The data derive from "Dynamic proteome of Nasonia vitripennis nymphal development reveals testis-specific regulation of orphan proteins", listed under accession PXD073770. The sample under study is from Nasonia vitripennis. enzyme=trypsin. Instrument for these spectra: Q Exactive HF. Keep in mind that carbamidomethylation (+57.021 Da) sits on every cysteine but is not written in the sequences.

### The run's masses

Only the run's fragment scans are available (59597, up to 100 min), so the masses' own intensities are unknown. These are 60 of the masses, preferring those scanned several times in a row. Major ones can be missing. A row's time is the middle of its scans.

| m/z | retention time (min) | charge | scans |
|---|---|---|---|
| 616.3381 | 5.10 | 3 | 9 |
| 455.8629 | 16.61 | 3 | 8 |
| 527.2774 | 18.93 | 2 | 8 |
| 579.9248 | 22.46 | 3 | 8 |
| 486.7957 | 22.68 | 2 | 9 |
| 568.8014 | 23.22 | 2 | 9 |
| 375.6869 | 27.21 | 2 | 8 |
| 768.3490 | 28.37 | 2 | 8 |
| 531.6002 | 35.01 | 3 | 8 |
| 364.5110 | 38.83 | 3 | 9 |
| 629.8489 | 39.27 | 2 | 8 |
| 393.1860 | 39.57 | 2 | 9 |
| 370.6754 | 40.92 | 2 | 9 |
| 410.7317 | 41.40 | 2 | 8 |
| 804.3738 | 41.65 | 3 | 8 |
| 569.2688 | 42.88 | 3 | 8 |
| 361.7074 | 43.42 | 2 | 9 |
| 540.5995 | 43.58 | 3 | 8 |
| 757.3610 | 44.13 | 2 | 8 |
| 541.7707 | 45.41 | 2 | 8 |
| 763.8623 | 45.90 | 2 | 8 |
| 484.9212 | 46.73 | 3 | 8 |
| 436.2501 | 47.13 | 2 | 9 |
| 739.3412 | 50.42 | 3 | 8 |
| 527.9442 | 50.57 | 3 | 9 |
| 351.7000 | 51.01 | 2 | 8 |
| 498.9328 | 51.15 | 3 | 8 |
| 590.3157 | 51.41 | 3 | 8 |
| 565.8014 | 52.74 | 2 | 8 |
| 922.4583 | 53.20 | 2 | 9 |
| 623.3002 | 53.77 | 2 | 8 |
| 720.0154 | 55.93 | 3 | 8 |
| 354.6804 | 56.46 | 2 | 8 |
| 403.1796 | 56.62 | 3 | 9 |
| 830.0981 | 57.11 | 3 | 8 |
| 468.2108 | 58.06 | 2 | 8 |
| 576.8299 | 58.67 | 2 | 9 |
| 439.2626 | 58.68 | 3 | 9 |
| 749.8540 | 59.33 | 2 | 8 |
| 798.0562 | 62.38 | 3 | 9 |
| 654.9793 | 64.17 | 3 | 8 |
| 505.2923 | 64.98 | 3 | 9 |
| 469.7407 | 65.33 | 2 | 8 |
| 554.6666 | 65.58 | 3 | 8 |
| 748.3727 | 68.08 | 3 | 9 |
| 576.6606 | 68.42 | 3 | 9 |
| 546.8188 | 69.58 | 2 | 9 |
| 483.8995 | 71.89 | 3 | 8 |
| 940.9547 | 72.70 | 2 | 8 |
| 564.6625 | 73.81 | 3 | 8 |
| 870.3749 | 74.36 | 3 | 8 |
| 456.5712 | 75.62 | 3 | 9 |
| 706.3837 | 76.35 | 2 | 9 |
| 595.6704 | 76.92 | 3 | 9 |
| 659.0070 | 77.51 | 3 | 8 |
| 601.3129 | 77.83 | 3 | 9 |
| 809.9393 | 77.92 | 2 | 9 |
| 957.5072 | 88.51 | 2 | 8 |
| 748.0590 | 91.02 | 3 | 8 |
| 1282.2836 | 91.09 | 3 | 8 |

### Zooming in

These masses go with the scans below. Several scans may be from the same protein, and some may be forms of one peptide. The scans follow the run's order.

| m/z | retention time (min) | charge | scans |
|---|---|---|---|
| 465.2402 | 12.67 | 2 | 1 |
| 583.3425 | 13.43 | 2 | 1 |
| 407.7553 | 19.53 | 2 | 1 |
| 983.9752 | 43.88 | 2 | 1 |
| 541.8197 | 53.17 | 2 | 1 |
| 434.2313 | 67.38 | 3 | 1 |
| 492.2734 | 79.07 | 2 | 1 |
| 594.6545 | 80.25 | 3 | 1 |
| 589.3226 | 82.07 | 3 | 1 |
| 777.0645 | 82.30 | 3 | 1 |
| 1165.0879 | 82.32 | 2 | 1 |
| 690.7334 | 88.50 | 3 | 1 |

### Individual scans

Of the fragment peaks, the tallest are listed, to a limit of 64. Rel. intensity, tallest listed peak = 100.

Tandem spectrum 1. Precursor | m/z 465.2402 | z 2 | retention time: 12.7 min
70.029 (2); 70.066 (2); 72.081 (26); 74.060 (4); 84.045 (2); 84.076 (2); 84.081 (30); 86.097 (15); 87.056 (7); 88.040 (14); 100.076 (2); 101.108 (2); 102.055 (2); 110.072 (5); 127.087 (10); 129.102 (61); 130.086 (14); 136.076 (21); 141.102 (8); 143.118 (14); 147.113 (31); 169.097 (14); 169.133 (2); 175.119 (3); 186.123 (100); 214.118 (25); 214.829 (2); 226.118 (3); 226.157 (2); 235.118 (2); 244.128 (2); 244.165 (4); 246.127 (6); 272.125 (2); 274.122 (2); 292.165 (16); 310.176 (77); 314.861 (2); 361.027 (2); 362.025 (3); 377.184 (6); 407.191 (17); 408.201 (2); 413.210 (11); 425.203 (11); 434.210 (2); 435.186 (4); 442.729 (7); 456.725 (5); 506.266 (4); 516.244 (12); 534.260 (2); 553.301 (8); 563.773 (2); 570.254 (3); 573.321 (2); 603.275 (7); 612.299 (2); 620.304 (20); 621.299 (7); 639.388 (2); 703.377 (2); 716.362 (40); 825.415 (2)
Annotated peaks: y1 (147.113), y2 (310.176), y3 (425.203), y4 (553.301), y5 (716.362), b2 (214.118), b3 (377.184), b5 (620.304), y1-H2O (129.102), y1-NH3 (130.086), y2-H2O (292.165), y3-H2O (407.191), b5-NH3 (603.275), a1 (87.056), a2 (186.123), p-NH3++ (456.725), int. KD (244.128), int. YKDY (570.254), Imm-V (72.081), Imm-K-NH3 (84.081), Imm-D (88.040), Imm-K (101.108), Imm-Y (136.076)
Peptide: NVYKDYK (0.99)
Source protein: Dynamin (A0A7M7Q164)

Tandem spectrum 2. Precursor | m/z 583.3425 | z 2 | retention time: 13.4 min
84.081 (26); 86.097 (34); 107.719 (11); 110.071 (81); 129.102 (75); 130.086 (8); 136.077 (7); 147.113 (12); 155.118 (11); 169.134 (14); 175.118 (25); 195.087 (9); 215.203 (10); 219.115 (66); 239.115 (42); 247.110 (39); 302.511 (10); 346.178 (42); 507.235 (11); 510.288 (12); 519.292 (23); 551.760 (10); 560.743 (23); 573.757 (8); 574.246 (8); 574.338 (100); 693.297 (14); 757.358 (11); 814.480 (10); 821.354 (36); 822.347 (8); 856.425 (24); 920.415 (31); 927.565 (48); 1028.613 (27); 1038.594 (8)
Annotated peaks: y1 (147.113), y7 (814.480), y8 (927.565), y9 (1028.613), b2 (239.115), b9++ (510.288), y1-H2O (129.102), y1-NH3 (130.086), p-H2O++ (574.338), Imm-K-NH3 (84.081), Imm-L/I (86.097), Imm-H (110.071)
Peptide: HTLGNQVIRK (0.90)
Source protein: Dynamin (A0A7M7Q164)

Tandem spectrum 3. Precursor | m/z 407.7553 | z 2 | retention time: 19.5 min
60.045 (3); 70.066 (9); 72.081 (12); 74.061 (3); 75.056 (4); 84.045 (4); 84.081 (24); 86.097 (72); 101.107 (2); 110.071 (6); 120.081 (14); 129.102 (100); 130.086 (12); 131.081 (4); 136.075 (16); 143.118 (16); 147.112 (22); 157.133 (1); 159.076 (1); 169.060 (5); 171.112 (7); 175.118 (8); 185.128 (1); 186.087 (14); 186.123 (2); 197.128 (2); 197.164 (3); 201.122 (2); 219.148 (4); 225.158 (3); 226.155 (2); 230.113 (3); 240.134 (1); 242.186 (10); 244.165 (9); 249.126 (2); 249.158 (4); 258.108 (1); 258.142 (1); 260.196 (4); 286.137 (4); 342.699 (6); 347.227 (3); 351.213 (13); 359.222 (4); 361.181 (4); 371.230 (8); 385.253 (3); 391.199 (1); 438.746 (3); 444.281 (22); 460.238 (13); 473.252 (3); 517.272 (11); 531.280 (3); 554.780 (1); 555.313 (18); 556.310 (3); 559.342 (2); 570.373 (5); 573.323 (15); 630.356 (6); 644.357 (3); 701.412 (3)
Annotated peaks: y1 (147.112), y2 (260.196), y3 (347.227), y4 (444.281), y5 (573.323), y6 (701.412), y6++ (351.213), b2 (242.186), b3 (371.230), b5 (555.313), y1-H2O (129.102), y1-NH3 (130.086), y6-NH3++ (342.699), b2-NH3 (225.158), Imm-S (60.045), Imm-P (70.066), Imm-E-H2O (84.045), Imm-K-NH3 (84.081), Imm-L/I (86.097), Imm-K (101.107)
Peptide: LKEPSLK (0.98)
Source protein: Dynamin (A0A7M7Q164)

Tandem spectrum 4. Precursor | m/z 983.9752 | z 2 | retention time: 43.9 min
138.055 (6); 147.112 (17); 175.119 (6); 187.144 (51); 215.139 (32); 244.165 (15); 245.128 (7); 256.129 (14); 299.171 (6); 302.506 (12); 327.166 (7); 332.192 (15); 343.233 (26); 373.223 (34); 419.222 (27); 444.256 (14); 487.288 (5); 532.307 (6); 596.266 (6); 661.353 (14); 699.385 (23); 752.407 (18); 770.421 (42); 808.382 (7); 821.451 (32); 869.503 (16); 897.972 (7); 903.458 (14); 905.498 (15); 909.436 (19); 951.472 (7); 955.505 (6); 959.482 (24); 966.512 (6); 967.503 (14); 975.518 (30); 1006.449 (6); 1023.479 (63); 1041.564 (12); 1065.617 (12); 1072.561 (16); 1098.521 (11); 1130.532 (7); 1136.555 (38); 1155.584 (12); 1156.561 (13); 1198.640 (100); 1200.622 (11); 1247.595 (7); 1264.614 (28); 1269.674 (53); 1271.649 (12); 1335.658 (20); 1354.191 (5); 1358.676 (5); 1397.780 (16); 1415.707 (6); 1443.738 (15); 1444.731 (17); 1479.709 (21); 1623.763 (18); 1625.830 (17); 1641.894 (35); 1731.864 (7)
Annotated peaks: y1 (147.112), y4 (332.192), y5 (419.222), y6 (532.307), y7 (661.353), y8 (808.382), y9 (909.436), y10 (1023.479), y11 (1136.555), y12 (1264.614), y13 (1335.658), y15 (1479.709), y17 (1623.763), b2 (215.139), y10-CH4SO (959.482), y10-NH3 (1006.449), y11-CH4SO (1072.561), y12-CH4SO (1200.622), y12-NH3 (1247.595), y13-CH4SO (1271.649), y15-CH4SO (1415.707), a2 (187.144)
Peptide: TIEGSGSAQINTM[Oxidation]ELSGGAK (0.99)
Source protein: Dynamin (A0A7M7Q164)
Likely co-fragmented peptide: TGPAPFKAPVVSNNTGSPVK/2 at m/z 984.53, with b3 (256.129), b4 (327.166), y3 (343.233), y5 (487.288), b7 (699.385), b8 (770.421), y12 (1198.640), y13 (1269.674), y14 (1397.780), b17 (1625.830), y16 (1641.894)

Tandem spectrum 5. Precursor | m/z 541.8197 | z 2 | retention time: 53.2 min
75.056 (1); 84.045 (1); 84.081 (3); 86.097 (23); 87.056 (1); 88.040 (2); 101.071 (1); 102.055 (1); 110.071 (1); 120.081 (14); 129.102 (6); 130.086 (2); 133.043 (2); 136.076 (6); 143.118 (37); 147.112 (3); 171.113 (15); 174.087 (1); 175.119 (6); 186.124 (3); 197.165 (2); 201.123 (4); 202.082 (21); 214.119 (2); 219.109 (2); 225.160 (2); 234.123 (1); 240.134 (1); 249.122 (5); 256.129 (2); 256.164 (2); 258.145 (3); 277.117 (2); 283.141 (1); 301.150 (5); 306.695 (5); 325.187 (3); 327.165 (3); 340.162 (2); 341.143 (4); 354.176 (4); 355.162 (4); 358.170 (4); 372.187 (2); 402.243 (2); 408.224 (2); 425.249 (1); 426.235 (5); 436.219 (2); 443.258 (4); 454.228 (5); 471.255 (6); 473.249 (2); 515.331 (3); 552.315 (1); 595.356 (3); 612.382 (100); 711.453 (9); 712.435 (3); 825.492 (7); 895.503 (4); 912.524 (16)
Annotated peaks: y1 (175.119), y3 (402.243), y4 (515.331), y5 (612.382), y5++ (306.695), y6 (711.453), y7 (825.492), y8 (912.524), b2 (171.113), b3 (258.145), b4 (372.187), b5 (471.255), y5-NH3 (595.356), y8-NH3 (895.503), b3-H2O (240.134), b4-H2O (354.176), b4-NH3 (355.162), b5-NH3 (454.228), a2 (143.118), a5 (443.258), int. SN-CO (174.087), int. NV-CO (186.124), int. IS (201.123), int. SN (202.082), int. NV (214.119), int. SNV-H2O (283.141), int. SNV (301.150), int. PIN (325.187), Imm-L/I (86.097), Imm-N (87.056)
Peptide: GISNVPINLR (0.99)
Source protein: Dynamin (A0A7M7Q164)

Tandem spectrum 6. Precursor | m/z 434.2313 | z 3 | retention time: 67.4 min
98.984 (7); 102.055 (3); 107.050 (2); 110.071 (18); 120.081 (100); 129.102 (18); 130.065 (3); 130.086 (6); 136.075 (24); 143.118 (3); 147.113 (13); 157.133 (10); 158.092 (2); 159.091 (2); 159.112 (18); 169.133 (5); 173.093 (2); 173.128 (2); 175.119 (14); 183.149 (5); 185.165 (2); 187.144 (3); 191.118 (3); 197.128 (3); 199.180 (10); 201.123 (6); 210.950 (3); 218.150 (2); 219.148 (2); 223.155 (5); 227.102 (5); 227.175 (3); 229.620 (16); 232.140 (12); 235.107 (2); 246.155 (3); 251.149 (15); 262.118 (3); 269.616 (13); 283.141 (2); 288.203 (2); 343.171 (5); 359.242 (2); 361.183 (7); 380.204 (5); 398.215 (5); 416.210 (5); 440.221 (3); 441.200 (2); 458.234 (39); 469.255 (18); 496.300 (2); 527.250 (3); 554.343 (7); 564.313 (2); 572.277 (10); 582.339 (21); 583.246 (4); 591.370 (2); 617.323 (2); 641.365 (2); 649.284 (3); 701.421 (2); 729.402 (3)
Annotated peaks: y1 (175.119), y2 (232.140), y3 (361.183), y4 (458.234), y4++ (229.620), y5 (572.277), b2 (251.149), b3 (398.215), b4 (469.255), b5 (582.339), b6 (729.402), y1-NH3 (158.092), y3-H2O (343.171), y4-H2O (440.221), b3-H2O (380.204), a2 (223.155), a5 (554.343), int. PE (227.102), int. FN (262.118), Imm-E (102.055), Imm-H (110.071), Imm-F (120.081)
Peptide: HLFALFNPEGR (0.99)
Source protein: Dynamin (A0A7M7Q164)

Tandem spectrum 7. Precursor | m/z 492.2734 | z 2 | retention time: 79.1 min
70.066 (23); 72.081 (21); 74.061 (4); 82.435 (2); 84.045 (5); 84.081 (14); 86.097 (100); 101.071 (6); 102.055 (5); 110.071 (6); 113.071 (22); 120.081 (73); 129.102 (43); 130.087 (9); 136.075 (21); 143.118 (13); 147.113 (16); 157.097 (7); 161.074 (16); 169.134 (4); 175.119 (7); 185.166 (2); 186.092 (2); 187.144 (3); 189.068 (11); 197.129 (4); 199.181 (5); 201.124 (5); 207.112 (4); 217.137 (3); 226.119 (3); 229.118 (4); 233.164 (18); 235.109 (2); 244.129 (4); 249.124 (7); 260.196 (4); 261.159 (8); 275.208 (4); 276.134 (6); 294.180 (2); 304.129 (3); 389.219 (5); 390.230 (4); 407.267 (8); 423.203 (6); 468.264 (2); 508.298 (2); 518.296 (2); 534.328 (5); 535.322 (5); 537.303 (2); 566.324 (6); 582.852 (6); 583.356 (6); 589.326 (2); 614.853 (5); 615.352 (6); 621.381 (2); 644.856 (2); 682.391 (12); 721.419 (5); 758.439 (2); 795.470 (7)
Annotated peaks: y1 (147.113), y2 (260.196), y3 (407.267), y4 (535.322), y5 (682.391), y6 (795.470), b2 (189.068), y1-H2O (129.102), y1-NH3 (130.087), y4-NH3 (518.296), a2 (161.074), int. IF-CO (233.164), int. IF (261.159), int. FQ (276.134), int. IFQ (389.219), int. FQF (423.203), Imm-Q-NH3 (84.045), Imm-K-NH3 (84.081), Imm-L/I (86.097), Imm-Q (101.071), Imm-F (120.081)
Peptide: GMIFQFIK (0.99)
Source protein: Dynamin (A0A7M7Q164)

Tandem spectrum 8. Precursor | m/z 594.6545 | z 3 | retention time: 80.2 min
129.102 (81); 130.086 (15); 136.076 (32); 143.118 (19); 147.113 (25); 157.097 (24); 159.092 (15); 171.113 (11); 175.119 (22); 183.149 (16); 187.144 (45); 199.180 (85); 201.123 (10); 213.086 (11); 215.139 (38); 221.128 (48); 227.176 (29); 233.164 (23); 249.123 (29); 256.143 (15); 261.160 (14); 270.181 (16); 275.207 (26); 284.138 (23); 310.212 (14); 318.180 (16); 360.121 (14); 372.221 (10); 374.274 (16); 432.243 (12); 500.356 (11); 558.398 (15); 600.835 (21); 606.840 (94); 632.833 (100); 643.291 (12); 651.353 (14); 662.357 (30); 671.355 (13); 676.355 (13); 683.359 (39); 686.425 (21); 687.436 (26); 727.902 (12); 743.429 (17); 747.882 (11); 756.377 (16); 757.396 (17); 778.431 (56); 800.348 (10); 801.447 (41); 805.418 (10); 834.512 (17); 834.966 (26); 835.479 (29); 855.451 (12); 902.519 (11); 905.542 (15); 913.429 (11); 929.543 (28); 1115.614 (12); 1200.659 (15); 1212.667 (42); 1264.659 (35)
Annotated peaks: y1 (147.113), y2 (275.207), y3 (374.274), y5 (558.398), y6 (687.436), y7 (834.512), y8 (905.542), y11 (1264.659), y11++ (632.833), y12++ (683.359), b2 (157.097), b3 (270.181), y1-NH3 (130.086), y11-CH4SO (1200.659), y11-CH4SO++ (600.835), y12-CH4SO++ (651.353), y13-H2O++ (747.882), a2 (129.102), int. GLF (318.180), int. PDM[Oxidation] (360.121)
Peptide: VGLFTPDM[Oxidation]AFEAIVKK (0.99)
Source protein: Dynamin (A0A7M7Q164)
Likely co-fragmented peptide: ILTLEPWKDGEVLLR/3 at m/z 594.68, with y1 (175.119), b2 (227.176), y4 (500.356), y7 (801.447), y8 (929.543), y9 (1115.614), y10 (1212.667)

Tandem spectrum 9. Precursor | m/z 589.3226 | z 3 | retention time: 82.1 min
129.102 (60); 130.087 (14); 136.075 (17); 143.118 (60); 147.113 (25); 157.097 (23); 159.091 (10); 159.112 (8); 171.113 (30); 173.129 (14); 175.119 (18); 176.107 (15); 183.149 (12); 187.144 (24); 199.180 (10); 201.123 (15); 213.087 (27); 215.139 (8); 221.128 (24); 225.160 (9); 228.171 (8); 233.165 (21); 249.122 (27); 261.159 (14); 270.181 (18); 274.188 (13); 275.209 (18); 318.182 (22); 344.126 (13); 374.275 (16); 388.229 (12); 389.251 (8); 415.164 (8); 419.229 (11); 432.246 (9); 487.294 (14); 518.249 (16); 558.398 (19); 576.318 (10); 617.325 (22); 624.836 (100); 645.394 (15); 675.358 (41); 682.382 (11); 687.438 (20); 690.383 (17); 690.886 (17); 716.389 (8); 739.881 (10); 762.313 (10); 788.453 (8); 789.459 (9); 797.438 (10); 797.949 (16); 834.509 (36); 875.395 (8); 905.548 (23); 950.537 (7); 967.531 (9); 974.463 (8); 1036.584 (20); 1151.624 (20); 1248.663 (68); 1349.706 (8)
Compared with scan 8, this peptide measures about 16.00 Da lighter. Shared peaks include that scan's b3, y1, y2, y3, y5, y6, y7 and y8. Moved by the same mass, divided by the ion's charge: that scan's y11 to 1248.663, y11++ to 624.836, y12++ to 675.358.
Annotated peaks: y1 (147.113), y2 (275.209), y3 (374.275), y5 (558.398), y6 (687.438), y7 (834.509), y8 (905.548), y9 (1036.584), y10 (1151.624), y11 (1248.663), y11++ (624.836), y12 (1349.706), y12++ (675.358), b2 (157.097), b3 (270.181), y1-NH3 (130.087), y13-H2O++ (739.881), a2 (129.102), int. GL-CO (143.118), int. GL (171.113), int. PD (213.087), int. FT-CO (221.128), int. VK (228.171), int. LF-CO (233.165), int. FT (249.122), int. LF (261.159), int. GLF (318.182), int. PDM (344.126), int. PDMA (415.164), int. GLFT (419.229)
Peptide: VGLFTPDMAFEAIVKK (0.99)
Source protein: Dynamin (A0A7M7Q164)

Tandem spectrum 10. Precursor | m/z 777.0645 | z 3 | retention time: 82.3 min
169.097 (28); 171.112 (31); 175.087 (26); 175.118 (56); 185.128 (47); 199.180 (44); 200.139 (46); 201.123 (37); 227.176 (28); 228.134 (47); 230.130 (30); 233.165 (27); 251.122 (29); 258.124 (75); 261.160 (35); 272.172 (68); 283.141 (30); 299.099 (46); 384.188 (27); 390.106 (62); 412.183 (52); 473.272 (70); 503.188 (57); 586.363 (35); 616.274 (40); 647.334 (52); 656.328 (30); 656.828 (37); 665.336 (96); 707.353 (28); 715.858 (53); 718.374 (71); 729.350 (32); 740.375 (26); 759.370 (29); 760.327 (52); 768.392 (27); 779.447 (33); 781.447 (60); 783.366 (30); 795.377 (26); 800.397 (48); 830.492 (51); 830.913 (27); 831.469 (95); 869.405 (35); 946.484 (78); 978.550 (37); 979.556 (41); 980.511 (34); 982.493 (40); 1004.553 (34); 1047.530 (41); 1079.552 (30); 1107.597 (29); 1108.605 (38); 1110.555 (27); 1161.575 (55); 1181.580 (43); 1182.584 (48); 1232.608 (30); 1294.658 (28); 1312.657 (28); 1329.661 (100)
Annotated peaks: y6 (647.334), y7 (718.374), y9 (946.484), y10 (1047.530), y11 (1161.575), y12 (1232.608), y13 (1329.661), y13++ (665.336), y14++ (715.858), b3 (390.106), b4 (503.188), b5 (616.274), b6 (729.350), b7 (800.397), y13-H2O++ (656.328), y13-NH3++ (656.828), y14-NH3++ (707.353), b7-NH3 (783.366), b9-H2O (982.493), b10-H2O (1079.552), int. PA (169.097), int. AV (171.112), int. LA (185.128), int. LI-CO (199.180), int. VT (201.123), int. LI (227.176), int. PAN (283.141), int. TPAN (384.188)
Peptide: DNCLILAVTPANTDLANSDALK (0.99)
Source protein: Dynamin (A0A7M7Q164)

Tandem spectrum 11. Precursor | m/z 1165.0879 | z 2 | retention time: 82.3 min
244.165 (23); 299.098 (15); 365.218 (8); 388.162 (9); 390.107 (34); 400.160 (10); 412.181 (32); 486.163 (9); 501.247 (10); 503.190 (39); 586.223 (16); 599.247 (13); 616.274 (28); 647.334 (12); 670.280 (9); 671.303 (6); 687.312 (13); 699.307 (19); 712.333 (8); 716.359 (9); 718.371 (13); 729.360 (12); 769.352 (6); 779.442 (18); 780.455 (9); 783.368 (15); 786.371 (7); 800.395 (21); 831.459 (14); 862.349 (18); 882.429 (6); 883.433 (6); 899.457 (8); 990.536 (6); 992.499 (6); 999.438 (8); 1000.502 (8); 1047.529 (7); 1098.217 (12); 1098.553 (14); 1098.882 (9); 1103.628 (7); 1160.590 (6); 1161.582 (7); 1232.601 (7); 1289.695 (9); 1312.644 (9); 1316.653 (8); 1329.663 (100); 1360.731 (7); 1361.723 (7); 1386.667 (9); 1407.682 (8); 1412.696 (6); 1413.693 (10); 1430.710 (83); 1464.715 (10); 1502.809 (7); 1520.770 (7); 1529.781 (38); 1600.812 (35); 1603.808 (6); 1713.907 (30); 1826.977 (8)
The same neutral mass as scan 10, in a different charge state and at about the same time. The peaks in common include that scan's b6, b7, y6, y7, y10, y11, y12 and y13.
Annotated peaks: y6 (647.334), y7 (718.371), y8 (831.459), y10 (1047.529), y11 (1161.582), y12 (1232.601), y13 (1329.663), y14 (1430.710), y15 (1529.781), y16 (1600.812), y17 (1713.907), y18 (1826.977), b3 (390.107), b4 (503.190), b5 (616.274), b6 (729.360), b7 (800.395), b8 (899.457), b9 (1000.502), y13-NH3 (1312.644), y14-H2O (1412.696), y14-NH3 (1413.693), b4-NH3 (486.163), b5-NH3 (599.247), b6-NH3 (712.333), b7-NH3 (783.368), b8-NH3 (882.429), int. NCL (388.162), int. NCLI (501.247), b8-NH3 13C (883.433)
Peptide: DNCLILAVTPANTDLANSDALK (0.98)
Source protein: Dynamin (A0A7M7Q164)

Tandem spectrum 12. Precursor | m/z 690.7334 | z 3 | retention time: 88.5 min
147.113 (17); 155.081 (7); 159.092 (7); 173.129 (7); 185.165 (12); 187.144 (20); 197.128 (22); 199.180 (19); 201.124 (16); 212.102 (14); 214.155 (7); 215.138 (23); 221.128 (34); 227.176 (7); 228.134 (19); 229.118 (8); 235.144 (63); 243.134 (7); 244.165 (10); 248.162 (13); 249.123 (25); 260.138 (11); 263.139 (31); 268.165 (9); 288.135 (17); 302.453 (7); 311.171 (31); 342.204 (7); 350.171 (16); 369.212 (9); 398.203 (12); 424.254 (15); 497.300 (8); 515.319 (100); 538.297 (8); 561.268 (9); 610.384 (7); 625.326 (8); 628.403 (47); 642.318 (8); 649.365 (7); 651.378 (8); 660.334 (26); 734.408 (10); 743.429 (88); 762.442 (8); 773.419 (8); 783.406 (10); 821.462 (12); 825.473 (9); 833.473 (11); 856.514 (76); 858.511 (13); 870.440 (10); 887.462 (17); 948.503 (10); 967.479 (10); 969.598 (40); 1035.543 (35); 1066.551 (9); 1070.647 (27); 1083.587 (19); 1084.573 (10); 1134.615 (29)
Annotated peaks: y1 (147.113), y2 (248.162), y5 (515.319), y6 (628.403), y7 (743.429), y8 (856.514), y9 (969.598), y10 (1070.647), b2 (263.139), b3 (350.171), b5 (561.268), b6 (660.334), b7 (773.419), b8 (887.462), y4-NH3++ (201.124), b6-H2O (642.318), b8-NH3 (870.440), b10-H2O (1083.587), b10-NH3 (1084.573), a2 (235.144), int. PG (155.081), int. LT-CO (187.144), int. LT-H2O (197.128), int. LI-CO (199.180), int. PN (212.102), int. LT (215.138), int. LI (227.176), int. LN (228.134), int. ID (229.118), int. LPG (268.165), int. PNV (311.171), int. LID (342.204), int. PGLT (369.212), int. SPNV (398.203), int. PNVL (424.254), int. PNVLN (538.297), int. PNVLNL (651.378)
Peptide: VYSPNVLNLTLIDLPGLTK (0.99)
Source protein: Dynamin (A0A7M7Q164)

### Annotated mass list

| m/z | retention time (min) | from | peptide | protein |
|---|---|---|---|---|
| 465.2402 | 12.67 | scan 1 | NVYKDYK | Dynamin (A0A7M7Q164) |
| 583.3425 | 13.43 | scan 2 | HTLGNQVIRK | Dynamin (A0A7M7Q164) |
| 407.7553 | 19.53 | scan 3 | LKEPSLK | Dynamin (A0A7M7Q164) |
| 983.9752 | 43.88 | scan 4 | TIEGSGSAQINTM[Oxidation]ELSGGAK | Dynamin (A0A7M7Q164) |
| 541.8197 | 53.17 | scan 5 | GISNVPINLR | Dynamin (A0A7M7Q164) |
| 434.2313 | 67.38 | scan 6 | HLFALFNPEGR | Dynamin (A0A7M7Q164) |
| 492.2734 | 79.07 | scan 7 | GMIFQFIK | Dynamin (A0A7M7Q164) |
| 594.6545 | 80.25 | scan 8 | VGLFTPDM[Oxidation]AFEAIVKK | Dynamin (A0A7M7Q164) |
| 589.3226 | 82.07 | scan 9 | VGLFTPDMAFEAIVKK | Dynamin (A0A7M7Q164) |
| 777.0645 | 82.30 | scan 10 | DNCLILAVTPANTDLANSDALK | Dynamin (A0A7M7Q164) |
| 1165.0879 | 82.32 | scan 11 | DNCLILAVTPANTDLANSDALK | Dynamin (A0A7M7Q164) |
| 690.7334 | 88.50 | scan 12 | VYSPNVLNLTLIDLPGLTK | Dynamin (A0A7M7Q164) |

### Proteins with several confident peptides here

- Scans 1, 2, 3, 4, 5, 6, 7, 8, 9, 10, 11 and 12: 10 peptides of Dynamin (A0A7M7Q164). These scans cover residues 115-143, 159-166, 168-189, 344-363, 402-417, 422-428, 523-532 and 593-610 of its 911 residues.